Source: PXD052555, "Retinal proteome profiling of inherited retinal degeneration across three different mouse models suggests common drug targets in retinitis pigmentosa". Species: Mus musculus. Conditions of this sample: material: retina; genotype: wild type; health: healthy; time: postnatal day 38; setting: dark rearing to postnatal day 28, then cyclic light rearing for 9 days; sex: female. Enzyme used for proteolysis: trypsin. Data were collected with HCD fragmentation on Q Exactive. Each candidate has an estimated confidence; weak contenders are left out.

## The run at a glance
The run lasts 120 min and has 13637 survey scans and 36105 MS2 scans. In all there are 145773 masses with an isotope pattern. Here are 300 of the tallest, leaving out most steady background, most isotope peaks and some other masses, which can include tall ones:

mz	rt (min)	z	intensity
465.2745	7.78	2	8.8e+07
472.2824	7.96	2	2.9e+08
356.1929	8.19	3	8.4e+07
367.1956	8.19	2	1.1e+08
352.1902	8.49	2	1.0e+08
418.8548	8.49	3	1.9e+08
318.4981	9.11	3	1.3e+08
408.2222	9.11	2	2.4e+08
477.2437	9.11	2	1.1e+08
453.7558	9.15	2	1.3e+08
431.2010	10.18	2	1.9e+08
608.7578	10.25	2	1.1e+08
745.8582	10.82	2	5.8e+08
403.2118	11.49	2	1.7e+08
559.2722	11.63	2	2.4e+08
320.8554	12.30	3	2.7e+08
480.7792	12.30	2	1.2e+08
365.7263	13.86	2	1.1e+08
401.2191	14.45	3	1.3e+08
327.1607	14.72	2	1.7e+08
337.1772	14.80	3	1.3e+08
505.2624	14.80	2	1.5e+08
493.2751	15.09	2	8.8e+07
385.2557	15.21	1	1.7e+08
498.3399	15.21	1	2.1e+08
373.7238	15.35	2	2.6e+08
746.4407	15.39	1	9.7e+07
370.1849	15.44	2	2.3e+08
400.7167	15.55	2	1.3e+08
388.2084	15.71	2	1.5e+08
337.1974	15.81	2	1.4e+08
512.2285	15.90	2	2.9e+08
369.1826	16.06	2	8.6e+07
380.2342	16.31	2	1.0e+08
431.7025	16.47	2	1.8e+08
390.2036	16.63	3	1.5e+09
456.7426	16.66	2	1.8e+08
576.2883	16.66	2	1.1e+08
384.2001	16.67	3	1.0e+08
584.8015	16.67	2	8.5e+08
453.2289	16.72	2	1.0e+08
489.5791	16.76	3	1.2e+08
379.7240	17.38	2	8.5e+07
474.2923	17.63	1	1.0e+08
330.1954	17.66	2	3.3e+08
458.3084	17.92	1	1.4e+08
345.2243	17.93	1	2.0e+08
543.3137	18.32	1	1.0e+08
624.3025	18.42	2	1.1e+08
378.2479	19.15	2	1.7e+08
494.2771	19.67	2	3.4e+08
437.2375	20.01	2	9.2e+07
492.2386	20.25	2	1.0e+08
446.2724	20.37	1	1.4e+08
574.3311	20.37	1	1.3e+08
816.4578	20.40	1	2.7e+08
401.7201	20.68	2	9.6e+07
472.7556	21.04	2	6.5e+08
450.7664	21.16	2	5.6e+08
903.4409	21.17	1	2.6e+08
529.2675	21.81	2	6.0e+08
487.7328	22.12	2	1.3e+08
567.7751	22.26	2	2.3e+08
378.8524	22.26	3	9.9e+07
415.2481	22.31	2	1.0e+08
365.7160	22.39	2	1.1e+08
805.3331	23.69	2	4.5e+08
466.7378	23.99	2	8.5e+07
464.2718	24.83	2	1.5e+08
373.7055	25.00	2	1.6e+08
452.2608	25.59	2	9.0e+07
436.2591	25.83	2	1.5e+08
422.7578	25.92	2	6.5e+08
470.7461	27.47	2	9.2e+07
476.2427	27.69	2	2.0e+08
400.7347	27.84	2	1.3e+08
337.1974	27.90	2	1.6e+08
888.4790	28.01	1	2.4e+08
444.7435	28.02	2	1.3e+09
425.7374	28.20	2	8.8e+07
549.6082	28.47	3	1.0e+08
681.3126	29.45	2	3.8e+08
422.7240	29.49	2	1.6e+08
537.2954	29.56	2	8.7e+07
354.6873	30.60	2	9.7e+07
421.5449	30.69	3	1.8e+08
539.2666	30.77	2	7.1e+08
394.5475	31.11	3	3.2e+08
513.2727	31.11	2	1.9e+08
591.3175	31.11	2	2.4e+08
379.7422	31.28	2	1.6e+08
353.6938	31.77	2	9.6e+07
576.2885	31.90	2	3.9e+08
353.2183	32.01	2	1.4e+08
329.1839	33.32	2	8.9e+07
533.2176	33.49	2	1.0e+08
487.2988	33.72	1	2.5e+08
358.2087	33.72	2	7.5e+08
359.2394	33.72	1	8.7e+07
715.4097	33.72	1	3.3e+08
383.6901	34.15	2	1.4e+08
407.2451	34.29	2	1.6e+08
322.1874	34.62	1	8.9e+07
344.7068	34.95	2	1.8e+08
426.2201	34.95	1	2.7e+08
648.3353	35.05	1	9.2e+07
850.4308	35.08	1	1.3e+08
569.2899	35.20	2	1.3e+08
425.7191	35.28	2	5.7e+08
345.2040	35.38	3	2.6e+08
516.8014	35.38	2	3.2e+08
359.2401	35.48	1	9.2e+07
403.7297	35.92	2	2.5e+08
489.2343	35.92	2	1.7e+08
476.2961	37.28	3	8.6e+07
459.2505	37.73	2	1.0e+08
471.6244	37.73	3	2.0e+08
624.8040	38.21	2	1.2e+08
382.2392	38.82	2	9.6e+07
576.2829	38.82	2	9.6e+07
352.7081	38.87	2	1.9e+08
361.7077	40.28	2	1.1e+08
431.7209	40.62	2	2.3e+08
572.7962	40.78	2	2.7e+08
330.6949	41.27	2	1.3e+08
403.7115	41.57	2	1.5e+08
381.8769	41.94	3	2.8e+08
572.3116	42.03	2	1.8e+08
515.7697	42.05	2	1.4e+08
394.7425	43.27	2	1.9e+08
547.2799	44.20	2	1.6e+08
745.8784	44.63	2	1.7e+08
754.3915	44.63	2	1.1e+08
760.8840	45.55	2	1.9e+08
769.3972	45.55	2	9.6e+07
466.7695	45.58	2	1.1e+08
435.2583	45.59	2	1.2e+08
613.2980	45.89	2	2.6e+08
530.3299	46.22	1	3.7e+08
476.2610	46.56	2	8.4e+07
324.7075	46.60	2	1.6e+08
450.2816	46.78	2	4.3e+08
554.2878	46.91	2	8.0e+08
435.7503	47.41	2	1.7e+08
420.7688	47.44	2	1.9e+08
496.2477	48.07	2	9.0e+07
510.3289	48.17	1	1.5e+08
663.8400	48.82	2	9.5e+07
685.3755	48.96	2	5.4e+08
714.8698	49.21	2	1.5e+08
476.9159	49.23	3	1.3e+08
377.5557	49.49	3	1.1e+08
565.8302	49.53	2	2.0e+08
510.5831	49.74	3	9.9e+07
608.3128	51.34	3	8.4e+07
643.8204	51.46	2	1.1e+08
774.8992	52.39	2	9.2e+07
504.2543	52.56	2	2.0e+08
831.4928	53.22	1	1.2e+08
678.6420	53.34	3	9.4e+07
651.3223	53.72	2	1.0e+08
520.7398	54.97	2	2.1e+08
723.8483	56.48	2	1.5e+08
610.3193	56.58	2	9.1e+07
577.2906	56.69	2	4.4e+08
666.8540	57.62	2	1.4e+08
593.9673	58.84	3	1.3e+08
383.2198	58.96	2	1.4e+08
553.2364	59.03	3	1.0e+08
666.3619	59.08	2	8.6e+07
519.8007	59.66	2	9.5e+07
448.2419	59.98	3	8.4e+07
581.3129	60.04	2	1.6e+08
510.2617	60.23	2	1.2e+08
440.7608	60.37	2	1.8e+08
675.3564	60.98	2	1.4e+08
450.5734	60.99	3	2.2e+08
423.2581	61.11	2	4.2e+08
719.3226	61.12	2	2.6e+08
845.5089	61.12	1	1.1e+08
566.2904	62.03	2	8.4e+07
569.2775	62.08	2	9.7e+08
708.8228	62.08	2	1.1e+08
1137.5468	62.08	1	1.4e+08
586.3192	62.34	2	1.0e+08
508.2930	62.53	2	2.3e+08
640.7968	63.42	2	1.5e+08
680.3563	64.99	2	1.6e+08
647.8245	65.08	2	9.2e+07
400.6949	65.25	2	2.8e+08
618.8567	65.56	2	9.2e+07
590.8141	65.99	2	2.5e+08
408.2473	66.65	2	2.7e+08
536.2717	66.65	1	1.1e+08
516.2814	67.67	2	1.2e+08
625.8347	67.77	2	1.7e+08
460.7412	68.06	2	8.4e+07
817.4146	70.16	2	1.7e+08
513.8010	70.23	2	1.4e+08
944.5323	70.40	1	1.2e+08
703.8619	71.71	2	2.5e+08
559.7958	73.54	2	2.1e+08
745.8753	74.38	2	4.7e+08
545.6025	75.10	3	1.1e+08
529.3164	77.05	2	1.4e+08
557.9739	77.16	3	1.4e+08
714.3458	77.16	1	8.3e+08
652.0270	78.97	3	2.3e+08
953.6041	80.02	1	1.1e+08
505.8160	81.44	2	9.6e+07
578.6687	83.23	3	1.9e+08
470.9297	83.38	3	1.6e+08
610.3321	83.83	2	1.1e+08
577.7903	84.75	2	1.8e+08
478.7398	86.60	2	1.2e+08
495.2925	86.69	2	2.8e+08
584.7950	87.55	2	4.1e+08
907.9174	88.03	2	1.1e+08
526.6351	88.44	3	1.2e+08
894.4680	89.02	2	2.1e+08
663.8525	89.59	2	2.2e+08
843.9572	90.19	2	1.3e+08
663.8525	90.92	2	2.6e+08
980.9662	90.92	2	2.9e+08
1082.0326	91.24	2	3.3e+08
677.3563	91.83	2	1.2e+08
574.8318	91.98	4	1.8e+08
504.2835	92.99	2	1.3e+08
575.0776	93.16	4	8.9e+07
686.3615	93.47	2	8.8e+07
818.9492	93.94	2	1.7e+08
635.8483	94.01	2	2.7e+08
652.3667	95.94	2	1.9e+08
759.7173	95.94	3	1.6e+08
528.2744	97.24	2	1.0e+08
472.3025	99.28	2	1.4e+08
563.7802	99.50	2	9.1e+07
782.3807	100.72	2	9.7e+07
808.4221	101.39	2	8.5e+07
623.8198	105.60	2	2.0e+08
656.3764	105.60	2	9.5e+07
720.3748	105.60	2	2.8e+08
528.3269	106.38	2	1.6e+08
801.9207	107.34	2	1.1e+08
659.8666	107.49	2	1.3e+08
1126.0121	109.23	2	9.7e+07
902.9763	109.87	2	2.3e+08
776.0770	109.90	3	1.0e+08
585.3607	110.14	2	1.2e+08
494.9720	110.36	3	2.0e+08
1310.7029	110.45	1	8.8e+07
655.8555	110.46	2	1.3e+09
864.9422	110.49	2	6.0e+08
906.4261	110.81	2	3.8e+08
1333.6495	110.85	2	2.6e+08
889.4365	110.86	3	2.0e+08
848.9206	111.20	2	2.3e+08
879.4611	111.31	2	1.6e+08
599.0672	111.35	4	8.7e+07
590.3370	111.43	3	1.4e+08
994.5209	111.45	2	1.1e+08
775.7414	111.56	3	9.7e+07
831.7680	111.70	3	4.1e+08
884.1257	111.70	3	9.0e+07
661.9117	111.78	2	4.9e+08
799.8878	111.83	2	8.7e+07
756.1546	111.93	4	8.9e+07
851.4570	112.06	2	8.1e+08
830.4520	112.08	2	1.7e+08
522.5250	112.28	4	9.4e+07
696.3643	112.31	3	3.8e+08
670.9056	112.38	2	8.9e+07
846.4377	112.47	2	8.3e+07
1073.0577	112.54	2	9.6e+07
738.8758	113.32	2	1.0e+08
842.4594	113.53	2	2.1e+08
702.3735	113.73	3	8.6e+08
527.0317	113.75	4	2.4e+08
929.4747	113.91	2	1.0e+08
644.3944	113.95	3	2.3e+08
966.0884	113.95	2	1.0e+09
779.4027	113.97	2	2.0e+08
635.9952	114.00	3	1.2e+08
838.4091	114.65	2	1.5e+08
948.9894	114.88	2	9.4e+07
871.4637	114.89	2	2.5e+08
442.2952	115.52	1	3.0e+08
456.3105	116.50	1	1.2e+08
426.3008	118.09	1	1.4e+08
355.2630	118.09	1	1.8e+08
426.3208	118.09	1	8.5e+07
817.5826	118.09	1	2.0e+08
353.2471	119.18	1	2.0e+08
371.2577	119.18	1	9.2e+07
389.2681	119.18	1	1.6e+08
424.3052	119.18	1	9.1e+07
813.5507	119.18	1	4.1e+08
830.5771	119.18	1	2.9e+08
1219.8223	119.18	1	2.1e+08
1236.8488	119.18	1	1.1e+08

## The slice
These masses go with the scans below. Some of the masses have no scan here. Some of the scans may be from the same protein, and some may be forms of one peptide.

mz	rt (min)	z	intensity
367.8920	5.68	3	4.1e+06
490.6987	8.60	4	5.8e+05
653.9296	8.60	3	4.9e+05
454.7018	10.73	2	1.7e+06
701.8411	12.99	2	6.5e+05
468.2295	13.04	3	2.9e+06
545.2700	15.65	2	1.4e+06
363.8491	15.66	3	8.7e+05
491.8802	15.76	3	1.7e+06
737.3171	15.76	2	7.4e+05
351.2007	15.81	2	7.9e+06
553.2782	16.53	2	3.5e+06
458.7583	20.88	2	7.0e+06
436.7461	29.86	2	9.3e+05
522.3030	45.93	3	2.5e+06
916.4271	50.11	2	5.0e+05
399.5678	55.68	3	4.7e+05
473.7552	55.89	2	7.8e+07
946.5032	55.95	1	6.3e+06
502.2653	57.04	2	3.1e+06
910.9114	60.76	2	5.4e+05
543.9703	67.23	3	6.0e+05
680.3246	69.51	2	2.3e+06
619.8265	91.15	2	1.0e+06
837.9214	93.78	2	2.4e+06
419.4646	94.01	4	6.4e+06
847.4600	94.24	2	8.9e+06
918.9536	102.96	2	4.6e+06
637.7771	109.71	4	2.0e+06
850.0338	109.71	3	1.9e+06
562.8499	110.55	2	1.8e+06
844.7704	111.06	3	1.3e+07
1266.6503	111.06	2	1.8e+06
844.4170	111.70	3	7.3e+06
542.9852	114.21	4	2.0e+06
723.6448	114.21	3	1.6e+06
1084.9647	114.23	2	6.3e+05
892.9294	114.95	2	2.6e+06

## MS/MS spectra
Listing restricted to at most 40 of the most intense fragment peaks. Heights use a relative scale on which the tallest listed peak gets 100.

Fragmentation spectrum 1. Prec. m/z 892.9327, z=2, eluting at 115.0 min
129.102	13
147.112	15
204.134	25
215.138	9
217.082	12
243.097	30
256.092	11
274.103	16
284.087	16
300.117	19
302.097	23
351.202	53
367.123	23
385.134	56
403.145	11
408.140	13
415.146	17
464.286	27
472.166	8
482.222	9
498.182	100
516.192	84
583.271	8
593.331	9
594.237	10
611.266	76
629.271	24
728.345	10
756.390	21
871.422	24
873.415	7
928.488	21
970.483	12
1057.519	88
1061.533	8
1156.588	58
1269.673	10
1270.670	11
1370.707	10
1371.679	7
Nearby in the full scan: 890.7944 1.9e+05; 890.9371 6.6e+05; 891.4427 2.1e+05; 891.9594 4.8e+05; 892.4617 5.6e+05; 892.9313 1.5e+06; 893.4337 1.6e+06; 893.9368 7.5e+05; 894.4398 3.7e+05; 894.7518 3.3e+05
What each peak is: 147.112: y1 | 204.134: y2 | 351.202: y3 | 464.286: y4 | 593.331: y5 | 756.390: y6 | 871.422: y7 | 970.483: y8 | 1057.519: y9 | 1156.588: y10 | 1269.673: y11 | 1370.707: y12 | 243.097: b2 | 300.117: b3 | 415.146: b4 | 516.192: b5 | 629.271: b6 | 728.345: b7 | 129.102: y1-H2O | 498.182: b5-H2O | 611.266: b6-H2O | 215.138: internal TL | 217.082: internal DT | 256.092: internal GDT-H2O | 274.103: internal GDT | 284.087: internal EGD-H2O | 302.097: internal EGD | 403.145: internal EGDT | 408.140: internal DYE | 1270.670: y11 13C
Match: (ac)-AEGDTLVSVDYEIFGK [almost certain]
Source protein: Acylphosphatase-1 (Acyp1, P56376)

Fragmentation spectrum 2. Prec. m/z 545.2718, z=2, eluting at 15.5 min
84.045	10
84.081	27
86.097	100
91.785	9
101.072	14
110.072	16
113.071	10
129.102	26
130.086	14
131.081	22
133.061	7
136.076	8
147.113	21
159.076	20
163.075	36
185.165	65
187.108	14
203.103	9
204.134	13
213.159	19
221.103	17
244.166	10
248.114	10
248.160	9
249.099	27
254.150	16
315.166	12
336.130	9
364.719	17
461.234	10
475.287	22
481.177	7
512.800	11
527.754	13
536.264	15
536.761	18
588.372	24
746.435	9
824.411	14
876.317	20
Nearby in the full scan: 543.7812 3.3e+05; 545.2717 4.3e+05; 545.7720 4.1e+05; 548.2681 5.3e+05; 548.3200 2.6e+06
What each peak is: 147.113: y1 | 204.134: y2 | 461.234: y4 | 824.411: y7 | 129.102: y1-H2O | 130.086: y1-NH3 | 187.108: y2-NH3 | 315.166: y3-NH3 | 248.114: b2-H2O | 249.099: b2-NH3 | 336.130: b3-NH3 | 101.072: a1 | 536.264: precursor-H2O++ | 536.761: precursor-NH3++ | 84.045: imm E-H2O | 84.081: imm K-NH3 | 86.097: imm L/I | 110.072: imm H | 136.076: imm Y
Match: QHSYIEQGK [almost certain]
Source protein: Transcriptional repressor CTCF (Ctcf, Q61164)

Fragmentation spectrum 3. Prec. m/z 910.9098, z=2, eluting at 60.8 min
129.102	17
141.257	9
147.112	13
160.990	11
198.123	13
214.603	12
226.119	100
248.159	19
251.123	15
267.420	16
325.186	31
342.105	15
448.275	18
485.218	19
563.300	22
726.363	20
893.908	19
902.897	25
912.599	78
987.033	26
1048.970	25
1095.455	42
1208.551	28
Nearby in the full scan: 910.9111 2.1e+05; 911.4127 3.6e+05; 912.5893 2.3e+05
What each peak is: 147.112: y1 | 248.159: y2 | 448.275: y4 | 563.300: y5 | 1095.455: y9 | 1208.551: y10 | 226.119: b2 | 325.186: b3 | 485.218: b4 | 726.363: b6 | 129.102: y1-H2O | 198.123: a2
Match: PQVC(cam)QLC(cam)QEDDSLTK [almost certain]
Source protein: Isoform 2 of Protein RUFY3 (Rufy3, Q9D394-2) (or a close relative)

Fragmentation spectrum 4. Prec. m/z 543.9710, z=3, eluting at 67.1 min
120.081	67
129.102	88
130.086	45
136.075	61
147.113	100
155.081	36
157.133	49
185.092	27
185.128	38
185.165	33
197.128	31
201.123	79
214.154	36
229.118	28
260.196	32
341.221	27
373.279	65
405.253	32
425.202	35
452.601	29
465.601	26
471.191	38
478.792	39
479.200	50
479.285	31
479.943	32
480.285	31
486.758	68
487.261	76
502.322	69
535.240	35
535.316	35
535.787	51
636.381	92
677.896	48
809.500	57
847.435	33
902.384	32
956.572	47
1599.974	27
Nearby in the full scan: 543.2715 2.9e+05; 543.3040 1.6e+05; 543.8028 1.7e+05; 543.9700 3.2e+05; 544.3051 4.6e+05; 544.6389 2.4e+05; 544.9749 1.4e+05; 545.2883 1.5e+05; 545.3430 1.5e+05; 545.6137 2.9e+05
What each peak is: 147.113: y1 | 809.500: y7 | 405.253: y7++ | 956.572: y8 | 478.792: y8++ | 677.896: y12++ | 129.102: y1-H2O | 130.086: y1-NH3 | 120.081: imm F
Match: SSTPTTVFPIRAPQK [highly likely]
Source protein: THO complex subunit 6 homolog (Thoc6, Q5U4D9)

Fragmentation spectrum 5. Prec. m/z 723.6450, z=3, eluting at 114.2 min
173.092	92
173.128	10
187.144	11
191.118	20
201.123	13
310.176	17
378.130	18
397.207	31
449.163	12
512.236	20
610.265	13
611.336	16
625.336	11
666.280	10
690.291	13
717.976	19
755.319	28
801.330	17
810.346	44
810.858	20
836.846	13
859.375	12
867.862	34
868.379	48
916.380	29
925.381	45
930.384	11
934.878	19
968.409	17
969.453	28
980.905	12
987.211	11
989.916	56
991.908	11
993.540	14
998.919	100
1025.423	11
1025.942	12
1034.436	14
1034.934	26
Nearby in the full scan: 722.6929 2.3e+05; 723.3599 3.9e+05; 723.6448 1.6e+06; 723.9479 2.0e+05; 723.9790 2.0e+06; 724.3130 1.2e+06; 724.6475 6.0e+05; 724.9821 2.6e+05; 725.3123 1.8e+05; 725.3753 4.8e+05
What each peak is: 310.176: y2 | 397.207: y3 | 512.236: y4 | 755.319: y6 | 969.453: y8 | 810.346: y14++ | 867.862: y15++ | 925.381: y16++ | 998.919: y17++ | 666.280: y17+++ | 1034.436: y18++ | 173.092: b2 | 916.380: y16-H2O++ | 989.916: y17-H2O++ | 1025.423: y18-H2O++ | 717.976: precursor-NH3+++ | 378.130: internal FDD | 449.163: internal AFDD | 1034.934: y18++ 13C
Match: TAFDDAIAELDTLNEDSYK with a calcium ion in place of two protons (+37.947 Da) (unlocalised) [highly likely]
Source protein: 14-3-3 protein gamma (Ywhag, P61982)

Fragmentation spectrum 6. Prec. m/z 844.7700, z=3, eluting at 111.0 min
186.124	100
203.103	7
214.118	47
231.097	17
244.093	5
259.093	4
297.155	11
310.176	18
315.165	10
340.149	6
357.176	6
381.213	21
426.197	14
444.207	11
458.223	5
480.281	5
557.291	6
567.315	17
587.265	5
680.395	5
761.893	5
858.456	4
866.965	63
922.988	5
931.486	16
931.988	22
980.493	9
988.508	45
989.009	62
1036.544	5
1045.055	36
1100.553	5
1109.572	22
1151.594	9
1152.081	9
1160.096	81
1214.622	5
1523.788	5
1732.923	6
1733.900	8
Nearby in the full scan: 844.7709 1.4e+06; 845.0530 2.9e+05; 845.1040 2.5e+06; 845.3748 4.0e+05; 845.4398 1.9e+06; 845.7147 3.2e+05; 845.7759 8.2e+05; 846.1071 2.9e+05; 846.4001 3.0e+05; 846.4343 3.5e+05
What each peak is: 310.176: y2 | 381.213: y3 | 480.281: y4 | 567.315: y5 | 680.395: y6 | 761.893: y13++ | 1732.923: y15 | 866.965: y15++ | 931.486: y16++ | 988.508: y17++ | 1045.055: y18++ | 1109.572: y19++ | 1160.096: y20++ | 214.118: b2 | 315.165: b3 | 444.207: b4 | 557.291: b5 | 858.456: y15-NH3++ | 1036.544: y18-NH3++ | 297.155: b3-H2O | 426.197: b4-H2O | 186.124: a2 | 203.103: internal TE-CO | 231.097: internal TE | 244.093: internal NE | 259.093: internal EE | 357.176: internal ELN | 458.223: internal TELN | 931.988: y16++ 13C | 989.009: y17++ 13C
Match: NVTELNEPLSNEERNLLSVAYK [almost certain]
Source protein: 14-3-3 protein gamma (Ywhag, P61982)

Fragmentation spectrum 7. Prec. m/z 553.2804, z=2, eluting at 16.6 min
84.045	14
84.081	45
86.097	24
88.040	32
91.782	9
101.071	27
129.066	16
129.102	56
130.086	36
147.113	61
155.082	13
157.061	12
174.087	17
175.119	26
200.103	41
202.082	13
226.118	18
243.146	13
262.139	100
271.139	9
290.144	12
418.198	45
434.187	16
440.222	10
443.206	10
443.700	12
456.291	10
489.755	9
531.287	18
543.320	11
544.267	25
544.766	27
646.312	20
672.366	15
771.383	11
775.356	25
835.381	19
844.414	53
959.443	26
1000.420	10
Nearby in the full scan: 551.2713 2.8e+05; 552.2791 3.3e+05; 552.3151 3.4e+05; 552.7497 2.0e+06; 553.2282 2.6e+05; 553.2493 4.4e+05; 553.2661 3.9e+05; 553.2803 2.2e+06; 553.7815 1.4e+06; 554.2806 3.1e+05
What each peak is: 147.113: y1 | 262.139: y2 | 434.187: y4 | 456.291: b4 | 543.320: b5 | 672.366: b6 | 844.414: b8 | 959.443: b9 | 129.102: y1-H2O | 130.086: y1-NH3 | 544.267: precursor-H2O++ | 544.766: precursor-NH3++ | 84.045: imm E-H2O | 84.081: imm K-NH3 | 86.097: imm L/I | 88.040: imm D
Match: RVSISEGDDK [almost certain]
Source protein: rRNA 2'-O-methyltransferase fibrillarin (Fbl, P35550)

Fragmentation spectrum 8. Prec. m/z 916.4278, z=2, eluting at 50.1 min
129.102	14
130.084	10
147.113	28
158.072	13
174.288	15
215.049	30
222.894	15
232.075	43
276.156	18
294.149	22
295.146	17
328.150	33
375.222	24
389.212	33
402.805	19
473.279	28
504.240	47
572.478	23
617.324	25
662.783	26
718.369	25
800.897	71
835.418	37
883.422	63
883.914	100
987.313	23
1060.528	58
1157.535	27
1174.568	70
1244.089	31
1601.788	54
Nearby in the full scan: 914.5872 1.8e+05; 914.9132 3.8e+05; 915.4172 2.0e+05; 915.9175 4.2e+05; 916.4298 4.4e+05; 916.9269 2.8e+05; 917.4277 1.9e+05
What each peak is: 147.113: y1 | 276.156: y2 | 375.222: y3 | 718.369: y6 | 1060.528: y9 | 1174.568: y10 | 800.897: y14++ | 232.075: b2 | 129.102: y1-H2O | 130.084: y1-NH3 | 1157.535: y10-NH3 | 328.150: internal PTE
Match: AC(cam)PTEVNDNLNQTVEK [highly likely]
Source protein: Tudor domain-containing protein 7 (Tdrd7, Q8K1H1)

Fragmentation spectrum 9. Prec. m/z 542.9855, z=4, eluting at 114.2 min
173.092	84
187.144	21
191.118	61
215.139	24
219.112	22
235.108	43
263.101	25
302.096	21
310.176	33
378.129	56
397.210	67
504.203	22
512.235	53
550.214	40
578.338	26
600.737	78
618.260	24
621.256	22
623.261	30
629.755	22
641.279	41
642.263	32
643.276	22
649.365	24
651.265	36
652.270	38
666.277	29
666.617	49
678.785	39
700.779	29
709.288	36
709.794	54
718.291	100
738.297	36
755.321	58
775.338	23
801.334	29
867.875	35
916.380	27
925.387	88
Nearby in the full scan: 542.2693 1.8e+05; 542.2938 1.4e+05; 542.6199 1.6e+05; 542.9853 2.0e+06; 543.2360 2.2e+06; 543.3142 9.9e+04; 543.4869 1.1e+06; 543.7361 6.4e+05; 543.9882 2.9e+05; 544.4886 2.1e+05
The same neutral mass as scan 5, at another charge and at about the same time. A modification may sit on another residue here, which would move the fragments between the two sites. Recurring here: that scan's b2, y2, y3, y4, y6, y15++ and y16++.
What each peak is: 310.176: y2 | 397.210: y3 | 512.235: y4 | 641.279: y5 | 755.321: y6 | 618.260: y10++ | 867.875: y15++ | 925.387: y16++ | 173.092: b2 | 550.214: b5 | 621.256: b6 | 738.297: y6-NH3 | 709.288: y12-H2O++ | 916.380: y16-H2O++ | 187.144: internal TL-CO | 191.118: internal AF-CO | 215.139: internal TL | 219.112: internal AF | 235.108: internal FD-CO | 263.101: internal FD | 302.096: internal DDA | 378.129: internal FDD | 709.794: y12-H2O++ 13C
Match: TAFDDAIAELDTLNEDSYK + a calcium ion in place of two protons (+37.947 Da) (site open) [highly likely]
Source protein: 14-3-3 protein gamma (Ywhag, P61982)

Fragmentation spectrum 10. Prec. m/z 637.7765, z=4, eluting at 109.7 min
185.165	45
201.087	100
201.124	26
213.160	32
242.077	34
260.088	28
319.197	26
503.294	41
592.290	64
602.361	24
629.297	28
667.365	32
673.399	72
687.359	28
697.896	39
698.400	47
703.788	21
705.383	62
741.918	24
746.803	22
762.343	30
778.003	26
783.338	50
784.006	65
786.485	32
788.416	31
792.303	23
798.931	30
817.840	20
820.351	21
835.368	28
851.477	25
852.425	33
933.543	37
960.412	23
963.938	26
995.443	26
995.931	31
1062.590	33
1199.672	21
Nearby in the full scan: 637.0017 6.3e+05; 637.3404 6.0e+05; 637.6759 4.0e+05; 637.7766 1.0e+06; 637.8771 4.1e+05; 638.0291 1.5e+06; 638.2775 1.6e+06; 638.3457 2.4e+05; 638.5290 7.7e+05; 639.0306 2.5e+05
What each peak is: 319.197: y3 | 592.290: y6 | 705.383: y7 | 852.425: y8 | 703.788: y13++ | 817.840: y15++ | 995.443: y19++ | 201.087: b2 | 201.124: y2-NH3 | 687.359: y7-H2O | 788.416: y8-CH4SO | 242.077: internal GSD-H2O | 260.088: internal GSD
Match: AEGSDVANAVLDGADC(cam)IM(ox)LSGETAK + a calcium ion in place of two protons (+37.947 Da) (site open) [about even]
Source protein: Pyruvate kinase PKM (Pkm, P52480), if the peptide is right

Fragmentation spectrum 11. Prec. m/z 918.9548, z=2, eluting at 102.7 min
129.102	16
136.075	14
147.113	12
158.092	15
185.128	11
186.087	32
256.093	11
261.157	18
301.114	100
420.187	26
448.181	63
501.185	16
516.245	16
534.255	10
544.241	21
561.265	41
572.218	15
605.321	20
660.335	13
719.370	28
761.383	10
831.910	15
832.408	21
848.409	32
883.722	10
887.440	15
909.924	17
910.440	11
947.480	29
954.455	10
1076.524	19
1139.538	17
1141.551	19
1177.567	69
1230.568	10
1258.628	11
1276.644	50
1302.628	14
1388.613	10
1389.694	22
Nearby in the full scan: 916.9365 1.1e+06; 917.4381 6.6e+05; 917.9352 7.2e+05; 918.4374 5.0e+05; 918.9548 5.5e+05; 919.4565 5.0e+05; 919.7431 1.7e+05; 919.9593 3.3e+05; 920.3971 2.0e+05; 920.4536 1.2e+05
What each peak is: 147.113: y1 | 605.321: y7 | 719.370: y8 | 848.409: y9 | 947.480: y10 | 1076.524: y11 | 1177.567: y12 | 1276.644: y13 | 186.087: b2 | 301.114: b3 | 448.181: b4 | 561.265: b5 | 660.335: b6 | 761.383: b7 | 129.102: y1-H2O | 1258.628: y13-H2O | 158.092: a2 | 420.187: a4 | 910.440: precursor-NH3++ | 261.157: internal FL
Match: (cam)-GADFLVTEVENGGSLGSK [more likely than not]
Source protein: Pyruvate kinase PKM (Pkm, P52480), if the peptide is right

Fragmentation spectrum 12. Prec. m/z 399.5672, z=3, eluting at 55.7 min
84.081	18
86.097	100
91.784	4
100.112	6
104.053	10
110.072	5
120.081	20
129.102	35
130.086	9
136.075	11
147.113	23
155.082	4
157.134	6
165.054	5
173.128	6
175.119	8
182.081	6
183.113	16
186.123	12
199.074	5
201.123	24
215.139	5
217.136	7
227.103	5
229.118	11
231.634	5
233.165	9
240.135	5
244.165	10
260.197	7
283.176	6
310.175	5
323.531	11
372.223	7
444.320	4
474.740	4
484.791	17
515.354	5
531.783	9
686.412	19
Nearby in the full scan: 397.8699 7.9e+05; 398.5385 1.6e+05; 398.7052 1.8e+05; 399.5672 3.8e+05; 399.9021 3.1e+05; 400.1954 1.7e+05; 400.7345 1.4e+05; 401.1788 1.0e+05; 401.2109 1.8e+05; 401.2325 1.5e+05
What each peak is: 147.113: y1 | 260.197: y2 | 686.412: y6 | 484.791: y9++ | 323.531: y9+++ | 229.118: b2 | 129.102: y1-H2O | 130.086: y1-NH3 | 201.123: a2 | 155.082: internal PG | 186.123: internal GK | 227.103: internal PE | 283.176: internal PGK | 84.081: imm K-NH3 | 86.097: imm L/I
Match: LDPGKPESILK [highly likely]
Source protein: LRP chaperone MESD (Mesd, Q9ERE7)

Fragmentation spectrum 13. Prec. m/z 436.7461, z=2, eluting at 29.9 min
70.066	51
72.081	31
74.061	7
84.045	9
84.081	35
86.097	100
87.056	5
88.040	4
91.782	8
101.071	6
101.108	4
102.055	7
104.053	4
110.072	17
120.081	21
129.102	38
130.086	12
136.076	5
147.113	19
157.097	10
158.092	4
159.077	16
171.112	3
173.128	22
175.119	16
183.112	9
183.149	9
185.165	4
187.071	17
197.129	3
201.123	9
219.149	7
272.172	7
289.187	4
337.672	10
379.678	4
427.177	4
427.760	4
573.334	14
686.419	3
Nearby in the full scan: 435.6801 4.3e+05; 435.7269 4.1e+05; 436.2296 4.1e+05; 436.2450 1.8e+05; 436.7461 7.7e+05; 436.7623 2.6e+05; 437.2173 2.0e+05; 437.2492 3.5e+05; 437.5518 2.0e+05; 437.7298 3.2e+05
What each peak is: 147.113: y1 | 289.187: y3 | 573.334: y7 | 686.419: y8 | 187.071: b2 | 129.102: y1-H2O | 130.086: y1-NH3 | 201.123: y2-NH3 | 88.040: a1 | 159.077: a2 | 157.097: internal GV | 171.112: internal LG | 72.081: imm V | 84.081: imm K-NH3 | 86.097: imm L/I | 101.108: imm K
Match: DALGAGVAAK [highly likely]
Source protein: Transferrin receptor protein 1 (Tfrc, Q62351)

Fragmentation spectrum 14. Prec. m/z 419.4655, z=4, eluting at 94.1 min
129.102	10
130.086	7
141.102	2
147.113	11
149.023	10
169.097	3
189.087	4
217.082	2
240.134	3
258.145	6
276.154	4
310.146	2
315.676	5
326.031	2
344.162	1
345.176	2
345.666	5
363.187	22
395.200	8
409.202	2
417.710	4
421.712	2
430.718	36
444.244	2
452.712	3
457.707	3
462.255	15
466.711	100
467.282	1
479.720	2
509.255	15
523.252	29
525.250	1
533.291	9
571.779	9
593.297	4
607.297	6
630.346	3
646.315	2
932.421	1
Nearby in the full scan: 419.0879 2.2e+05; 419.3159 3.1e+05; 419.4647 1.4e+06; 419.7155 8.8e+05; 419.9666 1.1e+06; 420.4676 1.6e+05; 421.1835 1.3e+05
What each peak is: 147.113: y1 | 276.154: y2 | 363.187: y3 | 462.255: y4 | 533.291: y5 | 630.346: y6 | 315.676: y6++ | 646.315: y13++ | 932.421: b10 | 130.086: y1-NH3 | 258.145: y2-H2O | 345.176: y3-H2O | 444.244: y4-H2O | 525.250: y10-NH3++ | 129.102: a2
Match: GVNLPGAAVDLPAVSEK plus a calcium ion in place of two protons (+37.947 Da), site not determined [highly likely]
Source protein: Pyruvate kinase PKM (Pkm, P52480)

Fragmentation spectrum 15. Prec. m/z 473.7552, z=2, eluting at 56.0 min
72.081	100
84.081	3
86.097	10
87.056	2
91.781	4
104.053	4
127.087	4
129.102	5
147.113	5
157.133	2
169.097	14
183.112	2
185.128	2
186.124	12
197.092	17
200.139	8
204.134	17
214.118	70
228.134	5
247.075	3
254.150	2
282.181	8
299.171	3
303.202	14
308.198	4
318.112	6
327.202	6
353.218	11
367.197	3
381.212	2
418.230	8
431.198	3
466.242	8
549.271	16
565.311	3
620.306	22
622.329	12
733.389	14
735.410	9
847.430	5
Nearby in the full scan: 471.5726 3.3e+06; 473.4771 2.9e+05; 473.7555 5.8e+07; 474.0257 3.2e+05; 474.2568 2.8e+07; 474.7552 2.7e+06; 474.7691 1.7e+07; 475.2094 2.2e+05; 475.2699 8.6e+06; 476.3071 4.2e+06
What each peak is: 147.113: y1 | 204.134: y2 | 303.202: y3 | 418.230: y4 | 549.271: y5 | 620.306: y6 | 733.389: y7 | 367.197: y7++ | 847.430: y8 | 214.118: b2 | 327.202: b3 | 129.102: y1-H2O | 197.092: b2-NH3 | 381.212: b4-NH3 | 186.124: a2 | 157.133: internal LA-CO | 185.128: internal LA | 200.139: internal NL-CO | 228.134: internal NL | 247.075: internal MD | 299.171: internal NLA | 318.112: internal AMD | 431.198: internal LAMD | 72.081: imm V | 84.081: imm K-NH3 | 86.097: imm L/I | 87.056: imm N | 104.053: imm M
Match: VNLAMDVGK [almost certain]
Source protein: Pyruvate kinase PKM (Pkm, P52480)

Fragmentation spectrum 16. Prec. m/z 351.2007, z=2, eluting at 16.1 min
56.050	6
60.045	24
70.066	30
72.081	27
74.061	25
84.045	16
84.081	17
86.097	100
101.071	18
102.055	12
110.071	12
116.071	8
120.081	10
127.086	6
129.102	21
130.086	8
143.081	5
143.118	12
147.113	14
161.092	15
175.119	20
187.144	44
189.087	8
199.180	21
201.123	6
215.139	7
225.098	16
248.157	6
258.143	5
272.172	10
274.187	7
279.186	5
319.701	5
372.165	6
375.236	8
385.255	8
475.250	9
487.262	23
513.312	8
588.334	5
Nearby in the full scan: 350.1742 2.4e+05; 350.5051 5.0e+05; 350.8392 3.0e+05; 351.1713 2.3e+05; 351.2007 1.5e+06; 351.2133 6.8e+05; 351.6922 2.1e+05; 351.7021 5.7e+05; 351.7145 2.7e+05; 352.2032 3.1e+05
What each peak is: 175.119: y1 | 272.172: y2 | 513.312: y5 | 189.087: b2 | 74.061: a1 | 161.092: a2 | 60.045: imm S | 70.066: imm P | 86.097: imm L/I
Match: TSAIGPR [more likely than not]
Source protein: Ribitol 5-phosphate transferase FKRP (Fkrp, Q8CG64), if the peptide is right

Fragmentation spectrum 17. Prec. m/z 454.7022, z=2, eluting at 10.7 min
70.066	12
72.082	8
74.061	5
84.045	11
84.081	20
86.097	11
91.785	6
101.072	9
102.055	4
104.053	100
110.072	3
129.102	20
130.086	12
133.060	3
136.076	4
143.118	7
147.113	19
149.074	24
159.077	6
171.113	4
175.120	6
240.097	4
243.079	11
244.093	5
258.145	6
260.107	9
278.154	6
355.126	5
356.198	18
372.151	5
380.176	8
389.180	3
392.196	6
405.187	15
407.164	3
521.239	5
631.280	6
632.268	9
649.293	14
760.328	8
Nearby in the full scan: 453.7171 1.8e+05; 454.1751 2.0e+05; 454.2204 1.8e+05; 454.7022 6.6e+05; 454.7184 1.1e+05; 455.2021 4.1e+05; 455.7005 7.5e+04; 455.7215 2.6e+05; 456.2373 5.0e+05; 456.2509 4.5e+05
What each peak is: 147.113: y1 | 278.154: y2 | 392.196: y3 | 521.239: y4 | 649.293: y5 | 389.180: y6++ | 260.107: b2 | 129.102: y1-H2O | 130.086: y1-NH3 | 632.268: y5-NH3 | 760.328: y6-NH3 | 380.176: y6-H2O++ | 243.079: b2-NH3 | 244.093: internal EN | 372.151: internal QEN | 84.045: imm E-H2O | 84.081: imm K-NH3 | 101.072: imm Q | 102.055: imm E | 104.053: imm M
Match: MQQENMK [almost certain]
Source protein: rRNA 2'-O-methyltransferase fibrillarin (Fbl, P35550)

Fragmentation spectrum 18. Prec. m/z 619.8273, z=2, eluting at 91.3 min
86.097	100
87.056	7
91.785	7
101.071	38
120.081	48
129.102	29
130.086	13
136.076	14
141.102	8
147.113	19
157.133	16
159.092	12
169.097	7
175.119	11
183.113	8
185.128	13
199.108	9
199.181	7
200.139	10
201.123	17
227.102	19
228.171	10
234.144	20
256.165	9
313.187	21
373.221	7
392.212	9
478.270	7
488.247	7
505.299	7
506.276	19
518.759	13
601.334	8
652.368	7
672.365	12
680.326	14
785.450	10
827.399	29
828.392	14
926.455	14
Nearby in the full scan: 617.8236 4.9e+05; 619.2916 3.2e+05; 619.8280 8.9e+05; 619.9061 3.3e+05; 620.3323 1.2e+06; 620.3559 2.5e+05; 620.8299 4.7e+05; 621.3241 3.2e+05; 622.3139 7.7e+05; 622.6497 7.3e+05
What each peak is: 147.113: y1 | 234.144: y2 | 478.270: y4 | 680.326: y6 | 827.399: y7 | 926.455: y8 | 185.128: b2 | 313.187: b3 | 129.102: y1-H2O | 130.086: y1-NH3 | 518.759: y9-H2O++ | 157.133: a2 | 183.113: internal IS-H2O | 201.123: internal IS | 86.097: imm L/I | 101.071: imm Q | 120.081: imm F
Match: LAQVFSDMISK [almost certain]
Source protein: Transferrin receptor protein 1 (Tfrc, Q62351)

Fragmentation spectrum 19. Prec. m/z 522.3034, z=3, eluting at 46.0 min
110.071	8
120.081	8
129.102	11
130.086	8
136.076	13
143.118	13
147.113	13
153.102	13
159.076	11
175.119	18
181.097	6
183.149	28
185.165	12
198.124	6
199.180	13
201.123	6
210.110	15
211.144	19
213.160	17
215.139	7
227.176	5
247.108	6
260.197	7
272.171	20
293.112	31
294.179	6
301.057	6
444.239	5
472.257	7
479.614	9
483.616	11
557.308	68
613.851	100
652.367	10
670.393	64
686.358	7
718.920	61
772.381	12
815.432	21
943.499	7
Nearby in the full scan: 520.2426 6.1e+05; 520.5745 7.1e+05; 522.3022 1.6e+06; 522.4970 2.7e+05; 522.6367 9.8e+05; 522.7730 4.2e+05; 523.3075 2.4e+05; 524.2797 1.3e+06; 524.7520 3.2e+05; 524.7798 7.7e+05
What each peak is: 175.119: y1 | 686.358: y6 | 943.499: y8 | 472.257: y8++ | 557.308: y10++ | 613.851: y11++ | 670.393: y12++ | 718.920: y13++ | 479.614: y13+++ | 198.124: a2 | 183.149: internal PI-CO | 199.180: internal II-CO | 201.123: internal VT | 211.144: internal PI | 227.176: internal II
Match: (cam)-APIIAVTRNPQTAR [more likely than not]
Source protein: Pyruvate kinase PKM (Pkm, P52480), if the peptide is right

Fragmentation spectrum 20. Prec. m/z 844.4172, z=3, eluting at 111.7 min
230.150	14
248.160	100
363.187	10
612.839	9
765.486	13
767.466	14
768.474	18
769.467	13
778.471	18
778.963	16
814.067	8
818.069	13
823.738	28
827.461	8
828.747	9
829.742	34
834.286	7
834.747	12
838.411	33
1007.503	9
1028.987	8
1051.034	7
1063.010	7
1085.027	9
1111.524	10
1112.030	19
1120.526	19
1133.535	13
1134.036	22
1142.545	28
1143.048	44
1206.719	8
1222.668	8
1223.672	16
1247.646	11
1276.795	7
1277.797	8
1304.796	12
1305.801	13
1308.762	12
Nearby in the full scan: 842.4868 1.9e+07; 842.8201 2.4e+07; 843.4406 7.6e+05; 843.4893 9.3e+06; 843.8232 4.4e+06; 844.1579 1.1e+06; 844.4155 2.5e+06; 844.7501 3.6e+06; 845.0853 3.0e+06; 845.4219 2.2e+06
What each peak is: 248.160: y2 | 363.187: y3 | 778.471: y14++ | 1051.034: y19++ | 1085.027: b20++ | 1142.545: b21++ | 230.150: y2-H2O | 1133.535: b21-H2O++ | 1134.036: b21-NH3++ | 838.411: precursor-H2O+++ | 1143.048: b21++ 13C
Match: EATESFASDPILYRPVAVALDTK, carrying a calcium ion in place of two protons (+37.947 Da) at an undetermined site [about even]
Source protein: Pyruvate kinase PKM (Pkm, P52480), if the peptide is right

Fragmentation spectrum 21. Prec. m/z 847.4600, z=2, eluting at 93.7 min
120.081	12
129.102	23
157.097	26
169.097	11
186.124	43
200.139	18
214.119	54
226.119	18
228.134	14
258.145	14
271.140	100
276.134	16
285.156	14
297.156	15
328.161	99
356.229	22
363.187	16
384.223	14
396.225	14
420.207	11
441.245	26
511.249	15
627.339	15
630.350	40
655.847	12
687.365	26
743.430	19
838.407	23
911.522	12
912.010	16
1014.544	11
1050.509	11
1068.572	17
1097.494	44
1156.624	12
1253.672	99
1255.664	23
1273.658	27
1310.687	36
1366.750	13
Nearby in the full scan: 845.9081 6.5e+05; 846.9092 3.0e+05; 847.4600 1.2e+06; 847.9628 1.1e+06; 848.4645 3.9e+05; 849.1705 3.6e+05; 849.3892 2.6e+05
What each peak is: 363.187: y3 | 630.350: y6 | 743.430: y7 | 1156.624: y12 | 1253.672: y13 | 627.339: y13++ | 1366.750: y14 | 214.119: b2 | 328.161: b3 | 441.245: b4 | 129.102: y1-H2O | 258.145: y2-H2O | 186.124: a2 | 169.097: internal PA | 200.139: internal NL-CO | 226.119: internal PGA | 228.134: internal NL | 297.156: internal PGAA | 396.225: internal PGAAV | 511.249: internal PGAAVD
Match: (cam)-GVNLPGAAVDLPAVSEK [more likely than not]; GVNLGPAAVD(cam)LPAVSEK [less likely]
Source protein: Pyruvate kinase PKM (Pkm, P52480), if the peptide is right

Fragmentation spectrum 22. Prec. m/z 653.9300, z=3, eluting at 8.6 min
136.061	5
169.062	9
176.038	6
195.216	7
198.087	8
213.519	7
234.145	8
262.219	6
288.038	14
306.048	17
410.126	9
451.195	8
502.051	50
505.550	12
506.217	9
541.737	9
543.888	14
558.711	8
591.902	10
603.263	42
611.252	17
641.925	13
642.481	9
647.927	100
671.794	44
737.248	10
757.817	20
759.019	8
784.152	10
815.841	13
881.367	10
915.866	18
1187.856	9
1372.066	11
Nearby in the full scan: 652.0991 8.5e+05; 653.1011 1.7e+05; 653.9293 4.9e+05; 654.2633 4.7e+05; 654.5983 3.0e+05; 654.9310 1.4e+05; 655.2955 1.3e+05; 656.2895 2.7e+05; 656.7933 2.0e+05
What each peak is: 234.145: y2 | 451.195: y4 | 603.263: y11++ | 671.794: y12++ | 757.817: y14++ | 915.866: y18++ | 169.062: b2-H2O | 737.248: b8-H2O | 647.927: precursor-H2O+++
Match: EGGSDGDHPEREGGEGC(cam)SK [highly likely]
Source protein: 17S U2 SnRNP complex component HTATSF1 (Htatsf1, Q8BGC0)

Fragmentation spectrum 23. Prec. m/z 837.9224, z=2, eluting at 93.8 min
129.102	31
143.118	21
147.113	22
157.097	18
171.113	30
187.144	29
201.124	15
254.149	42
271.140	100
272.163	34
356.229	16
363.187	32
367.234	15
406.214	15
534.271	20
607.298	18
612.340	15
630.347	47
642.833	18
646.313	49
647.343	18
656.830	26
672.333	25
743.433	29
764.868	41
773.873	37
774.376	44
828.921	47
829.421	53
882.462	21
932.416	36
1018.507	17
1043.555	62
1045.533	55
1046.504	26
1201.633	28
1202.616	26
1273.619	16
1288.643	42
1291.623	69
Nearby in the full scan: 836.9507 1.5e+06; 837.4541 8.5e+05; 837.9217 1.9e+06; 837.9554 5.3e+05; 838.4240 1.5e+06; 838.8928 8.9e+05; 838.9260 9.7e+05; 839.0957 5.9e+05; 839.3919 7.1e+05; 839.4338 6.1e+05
What each peak is: 147.113: y1 | 363.187: y3 | 630.347: y6 | 743.433: y7 | 1291.623: y13 | 646.313: y13++ | 157.097: b2 | 271.140: b3 | 932.416: b10 | 612.340: y6-H2O | 1273.619: y13-H2O | 129.102: a2 | 828.921: precursor-H2O++ | 143.118: internal AV-CO | 171.113: internal AV | 829.421: precursor-H2O++ 13C
Match: GVNLPGAAVDLPAVSEK with a calcium ion in place of two protons (+37.947 Da); the site is not settled [about even]
Source protein: Pyruvate kinase PKM (Pkm, P52480), if the peptide is right

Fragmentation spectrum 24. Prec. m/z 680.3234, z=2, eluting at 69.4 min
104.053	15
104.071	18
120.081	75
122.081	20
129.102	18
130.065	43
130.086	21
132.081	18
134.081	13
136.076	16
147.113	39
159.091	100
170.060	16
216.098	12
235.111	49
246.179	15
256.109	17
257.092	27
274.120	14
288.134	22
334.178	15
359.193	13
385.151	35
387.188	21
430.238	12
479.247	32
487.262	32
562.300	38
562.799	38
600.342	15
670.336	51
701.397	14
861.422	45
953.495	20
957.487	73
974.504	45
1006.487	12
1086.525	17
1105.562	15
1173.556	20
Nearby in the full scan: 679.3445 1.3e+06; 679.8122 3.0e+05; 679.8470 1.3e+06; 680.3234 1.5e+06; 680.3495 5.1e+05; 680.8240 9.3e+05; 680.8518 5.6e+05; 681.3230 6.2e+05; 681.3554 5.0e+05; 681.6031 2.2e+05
What each peak is: 147.113: y1 | 246.179: y2 | 957.487: y8 | 479.247: y8++ | 1086.525: y9 | 1173.556: y10 | 274.120: b2 | 129.102: y1-H2O | 130.086: y1-NH3 | 256.109: b2-H2O | 385.151: b3-H2O | 159.091: imm W
Match: WSEPNEEELVK [almost certain]
Source protein: Flap endonuclease 1 (Fen1, P39749)

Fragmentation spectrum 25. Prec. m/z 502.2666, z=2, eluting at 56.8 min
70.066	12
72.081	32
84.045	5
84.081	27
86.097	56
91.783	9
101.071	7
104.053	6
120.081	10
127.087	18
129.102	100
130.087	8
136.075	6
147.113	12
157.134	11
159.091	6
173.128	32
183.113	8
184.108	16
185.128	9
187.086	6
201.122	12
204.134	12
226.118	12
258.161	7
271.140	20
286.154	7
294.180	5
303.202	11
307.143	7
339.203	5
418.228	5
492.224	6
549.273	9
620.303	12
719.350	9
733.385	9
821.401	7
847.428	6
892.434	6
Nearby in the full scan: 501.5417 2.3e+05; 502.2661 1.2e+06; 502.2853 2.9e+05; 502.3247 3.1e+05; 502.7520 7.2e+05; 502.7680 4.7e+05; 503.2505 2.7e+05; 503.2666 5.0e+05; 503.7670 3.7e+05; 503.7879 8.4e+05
Compared with scan 15, this peptide measures about 57.02 Da heavier. Shared peaks include scan 15's y1, y2, y3, y4, y5, y6, y7 and y8. Shifted by that mass: scan 15's b2 to 271.140.
What each peak is: 147.113: y1 | 204.134: y2 | 303.202: y3 | 418.228: y4 | 549.273: y5 | 620.303: y6 | 733.385: y7 | 847.428: y8 | 271.140: b2 | 130.087: y1-NH3 | 129.102: a1 | 157.134: internal LA-CO | 185.128: internal LA | 72.081: imm V | 84.081: imm K-NH3 | 86.097: imm L/I | 104.053: imm M
Match: (cam)-VNLAMDVGK [highly likely]
Source protein: Pyruvate kinase PKM (Pkm, P52480)

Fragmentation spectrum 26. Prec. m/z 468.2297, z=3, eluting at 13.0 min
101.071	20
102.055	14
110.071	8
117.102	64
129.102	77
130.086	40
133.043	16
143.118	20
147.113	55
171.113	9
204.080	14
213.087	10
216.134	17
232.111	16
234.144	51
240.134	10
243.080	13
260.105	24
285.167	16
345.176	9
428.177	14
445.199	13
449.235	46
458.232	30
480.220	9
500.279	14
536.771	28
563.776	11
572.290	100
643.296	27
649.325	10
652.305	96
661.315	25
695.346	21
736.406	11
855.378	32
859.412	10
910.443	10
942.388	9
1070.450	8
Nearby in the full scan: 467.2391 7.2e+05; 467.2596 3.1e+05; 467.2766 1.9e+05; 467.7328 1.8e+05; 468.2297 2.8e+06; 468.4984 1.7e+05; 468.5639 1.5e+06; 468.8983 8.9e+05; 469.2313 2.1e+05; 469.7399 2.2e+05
What each peak is: 147.113: y1 | 234.144: y2 | 449.235: y4 | 661.315: y6 | 859.412: y8 | 536.771: y10++ | 572.290: y11++ | 652.305: y12++ | 260.105: b2 | 129.102: y1-H2O | 130.086: y1-NH3 | 216.134: y2-H2O | 345.176: y3-NH3 | 563.776: y11-NH3++ | 232.111: a2 | 213.087: internal PD | 285.167: internal AGR | 428.177: internal PDSQ | 445.199: internal C(cam)AGR | 101.071: imm Q | 133.043: imm C(cam)
Match: VC(cam)AGRPTPDSQSK [almost certain]
Source protein: Synaptojanin-1 (Synj1, Q8CHC4)

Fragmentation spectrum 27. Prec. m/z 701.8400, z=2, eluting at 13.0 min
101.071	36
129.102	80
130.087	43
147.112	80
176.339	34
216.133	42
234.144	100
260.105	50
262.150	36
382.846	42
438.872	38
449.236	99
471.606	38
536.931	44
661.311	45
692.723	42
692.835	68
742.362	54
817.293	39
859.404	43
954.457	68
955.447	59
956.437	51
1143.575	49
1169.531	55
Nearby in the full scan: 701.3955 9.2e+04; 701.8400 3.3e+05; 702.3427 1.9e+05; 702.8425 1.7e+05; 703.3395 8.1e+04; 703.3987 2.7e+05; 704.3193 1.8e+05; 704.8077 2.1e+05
The same neutral mass as scan 26, in a different charge state and at about the same time. Recurring here: that scan's b2, y1, y2, y4, y6 and y8.
What each peak is: 147.112: y1 | 234.144: y2 | 449.236: y4 | 661.311: y6 | 859.404: y8 | 1143.575: y11 | 260.105: b2 | 742.362: b7 | 954.457: b9 | 1169.531: b11 | 129.102: y1-H2O | 130.087: y1-NH3 | 216.133: y2-H2O | 692.835: precursor-H2O++ | 101.071: imm Q
Match: VC(cam)AGRPTPDSQSK [almost certain]
Source protein: Synaptojanin-1 (Synj1, Q8CHC4)

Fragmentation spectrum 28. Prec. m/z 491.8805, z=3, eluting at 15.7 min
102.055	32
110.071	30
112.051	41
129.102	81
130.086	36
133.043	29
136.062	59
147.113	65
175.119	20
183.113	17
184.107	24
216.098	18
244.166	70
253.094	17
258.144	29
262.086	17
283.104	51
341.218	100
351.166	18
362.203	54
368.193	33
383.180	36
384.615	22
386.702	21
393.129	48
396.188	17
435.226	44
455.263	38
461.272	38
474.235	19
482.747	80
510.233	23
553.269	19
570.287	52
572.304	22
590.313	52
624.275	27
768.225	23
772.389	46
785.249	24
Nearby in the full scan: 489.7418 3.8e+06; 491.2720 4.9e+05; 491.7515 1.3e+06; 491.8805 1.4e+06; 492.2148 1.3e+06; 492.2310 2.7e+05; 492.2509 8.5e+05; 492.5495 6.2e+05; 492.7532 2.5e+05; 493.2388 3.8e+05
What each peak is: 147.113: y1 | 362.203: y3 | 461.272: y4 | 590.313: y5 | 785.249: b6 | 393.129: b6++ | 129.102: y1-H2O | 130.086: y1-NH3 | 258.144: y2-NH3 | 572.304: y5-H2O | 768.225: b6-NH3 | 384.615: b6-NH3++ | 133.043: a1 | 262.086: a2 | 102.055: imm E | 110.071: imm H
Match: C(cam)EDHQDVEVSQK [highly likely]
Source protein: LBH domain containing 1 (Lbhd1, A0A087WPA0)

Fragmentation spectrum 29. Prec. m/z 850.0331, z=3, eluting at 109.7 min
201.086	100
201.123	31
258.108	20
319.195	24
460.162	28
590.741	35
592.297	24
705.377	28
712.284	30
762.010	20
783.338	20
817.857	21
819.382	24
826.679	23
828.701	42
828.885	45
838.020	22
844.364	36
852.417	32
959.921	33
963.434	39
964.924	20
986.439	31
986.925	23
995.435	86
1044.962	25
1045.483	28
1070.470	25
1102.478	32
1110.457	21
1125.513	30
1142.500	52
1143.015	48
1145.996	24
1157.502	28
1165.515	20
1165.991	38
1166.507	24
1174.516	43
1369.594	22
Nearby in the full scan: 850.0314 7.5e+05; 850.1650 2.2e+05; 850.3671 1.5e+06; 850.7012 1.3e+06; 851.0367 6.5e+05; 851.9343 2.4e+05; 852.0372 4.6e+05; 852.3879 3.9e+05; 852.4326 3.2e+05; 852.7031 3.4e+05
What each peak is: 319.195: y3 | 592.297: y6 | 705.377: y7 | 852.417: y8 | 1125.513: y10 | 959.921: y18++ | 995.435: y19++ | 1044.962: y20++ | 1102.478: y21++ | 1145.996: y22++ | 1174.516: y23++ | 783.338: y23+++ | 201.086: b2 | 258.108: b3 | 460.162: b5 | 201.123: y2-NH3 | 963.434: y19-CH4SO++ | 986.439: y19-H2O++ | 986.925: y19-NH3++ | 1142.500: y23-CH4SO++ | 1165.515: y23-H2O++ | 1165.991: y23-NH3++ | 828.701: precursor-CH4SO+++ | 844.364: precursor-NH3+++
Match: AEGSDVANAVLDGADC(cam)IM(ox)LSGETAK and a calcium ion in place of two protons (+37.947 Da), position not fixed by the fragments [about even]
Source protein: Pyruvate kinase PKM (Pkm, P52480), if the peptide is right

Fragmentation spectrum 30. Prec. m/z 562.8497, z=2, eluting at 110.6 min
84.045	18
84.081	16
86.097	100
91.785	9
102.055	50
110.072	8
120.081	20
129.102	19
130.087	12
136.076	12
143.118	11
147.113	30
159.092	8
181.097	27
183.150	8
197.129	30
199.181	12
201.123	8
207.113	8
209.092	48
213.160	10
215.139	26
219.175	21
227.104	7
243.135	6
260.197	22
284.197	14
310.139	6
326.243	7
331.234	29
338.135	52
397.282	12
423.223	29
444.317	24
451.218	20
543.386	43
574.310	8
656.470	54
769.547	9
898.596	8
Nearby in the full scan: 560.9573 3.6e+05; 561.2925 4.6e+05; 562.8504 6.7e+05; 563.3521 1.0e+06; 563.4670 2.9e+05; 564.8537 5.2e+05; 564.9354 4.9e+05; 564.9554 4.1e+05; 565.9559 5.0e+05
What each peak is: 147.113: y1 | 260.197: y2 | 331.234: y3 | 444.317: y4 | 543.386: y5 | 656.470: y6 | 769.547: y7 | 898.596: y8 | 227.104: b2 | 129.102: y1-H2O | 130.087: y1-NH3 | 209.092: b2-H2O | 338.135: b3-H2O | 451.218: b4-H2O | 102.055: a1 | 213.160: internal IV | 215.139: internal EI-CO | 243.135: internal EI | 284.197: internal VLA | 326.243: internal IIV | 397.282: internal IVLA | 84.045: imm E-H2O | 84.081: imm K-NH3 | 86.097: imm L/I
Match: EPEIIVLALK [almost certain]
Source protein: Prominin-1 (Prom1, O54990)

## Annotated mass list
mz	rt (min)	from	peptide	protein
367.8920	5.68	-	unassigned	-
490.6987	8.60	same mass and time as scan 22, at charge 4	EGGSDGDHPEREGGEGC(cam)SK	Htatsf1
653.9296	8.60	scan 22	EGGSDGDHPEREGGEGC(cam)SK	Htatsf1
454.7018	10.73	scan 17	MQQENMK	Fbl
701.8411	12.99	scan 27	VC(cam)AGRPTPDSQSK	Synj1
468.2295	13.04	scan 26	VC(cam)AGRPTPDSQSK	Synj1
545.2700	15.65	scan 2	QHSYIEQGK	Ctcf
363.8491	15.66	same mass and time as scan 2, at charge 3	QHSYIEQGK	Ctcf
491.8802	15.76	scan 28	C(cam)EDHQDVEVSQK	Lbhd1
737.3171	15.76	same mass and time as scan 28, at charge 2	C(cam)EDHQDVEVSQK	Lbhd1
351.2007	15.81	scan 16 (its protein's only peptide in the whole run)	TSAIGPR (uncertain)	Fkrp, if the peptide is right (rests on one peptide)
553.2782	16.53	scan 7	RVSISEGDDK	Fbl
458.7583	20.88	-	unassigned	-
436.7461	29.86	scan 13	DALGAGVAAK	Tfrc
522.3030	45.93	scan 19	(cam)-APIIAVTRNPQTAR (uncertain)	Pkm, if the peptide is right
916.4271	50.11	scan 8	AC(cam)PTEVNDNLNQTVEK	Tdrd7
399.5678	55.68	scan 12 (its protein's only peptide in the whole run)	LDPGKPESILK	Mesd (rests on one peptide)
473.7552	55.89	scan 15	VNLAMDVGK	Pkm
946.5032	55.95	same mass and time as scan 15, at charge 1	VNLAMDVGK	Pkm
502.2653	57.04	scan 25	(cam)-VNLAMDVGK	Pkm
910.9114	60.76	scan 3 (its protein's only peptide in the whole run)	PQVC(cam)QLC(cam)QEDDSLTK	Rufy3 (or a close relative) (rests on one peptide)
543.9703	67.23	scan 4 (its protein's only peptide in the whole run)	SSTPTTVFPIRAPQK	Thoc6 (rests on one peptide)
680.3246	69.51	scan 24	WSEPNEEELVK	Fen1
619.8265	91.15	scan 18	LAQVFSDMISK	Tfrc
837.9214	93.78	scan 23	GVNLPGAAVDLPAVSEK + a calcium ion in place of two protons (+37.947 Da) (site open) (only a guess)	Pkm, if the peptide is right
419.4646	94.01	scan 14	GVNLPGAAVDLPAVSEK plus a calcium ion in place of two protons (+37.947 Da), site not determined	Pkm
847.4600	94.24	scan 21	(cam)-GVNLPGAAVDLPAVSEK (uncertain)	Pkm, if the peptide is right
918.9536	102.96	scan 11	(cam)-GADFLVTEVENGGSLGSK (uncertain)	Pkm, if the peptide is right
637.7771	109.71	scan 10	AEGSDVANAVLDGADC(cam)IM(ox)LSGETAK with a calcium ion in place of two protons (+37.947 Da) (unlocalised) (only a guess)	Pkm, if the peptide is right
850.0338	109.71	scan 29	AEGSDVANAVLDGADC(cam)IM(ox)LSGETAK with a calcium ion in place of two protons (+37.947 Da); the site is not settled (only a guess)	Pkm, if the peptide is right
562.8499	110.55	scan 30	EPEIIVLALK	Prom1
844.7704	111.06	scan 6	NVTELNEPLSNEERNLLSVAYK	Ywhag
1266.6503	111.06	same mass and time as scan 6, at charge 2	NVTELNEPLSNEERNLLSVAYK	Ywhag
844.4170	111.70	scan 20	EATESFASDPILYRPVAVALDTK, carrying a calcium ion in place of two protons (+37.947 Da) at an undetermined site (only a guess)	Pkm, if the peptide is right
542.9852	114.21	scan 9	TAFDDAIAELDTLNEDSYK with a calcium ion in place of two protons (+37.947 Da) (unlocalised)	Ywhag
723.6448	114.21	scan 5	TAFDDAIAELDTLNEDSYK with a calcium ion in place of two protons (+37.947 Da) (unlocalised)	Ywhag
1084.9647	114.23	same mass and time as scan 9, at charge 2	TAFDDAIAELDTLNEDSYK plus a calcium ion in place of two protons (+37.947 Da), site not determined	Ywhag
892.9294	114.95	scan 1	(ac)-AEGDTLVSVDYEIFGK	Acyp1

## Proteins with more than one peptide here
- Scans 5, 6 and 9: 2 peptides of 14-3-3 protein gamma (Ywhag, P61982). These scans cover residues 29-50 and 199-217 of its 247 residues.
- Scans 7 and 17: 2 peptides of rRNA 2'-O-methyltransferase fibrillarin (Fbl, P35550). These scans cover residues 128-137 and 292-298 of its 327 residues.
- Scans 13 and 18: 2 peptides of Transferrin receptor protein 1 (Tfrc, Q62351). These scans cover residues 412-421 and 432-442 of its 763 residues.
- Scans 14, 15 and 25: 2 peptides of Pyruvate kinase PKM (Pkm, P52480). These scans cover residues 208-224 and 490-498 of its 531 residues. Scans 10, 11, 19, 20, 21, 23 and 29 may belong here too.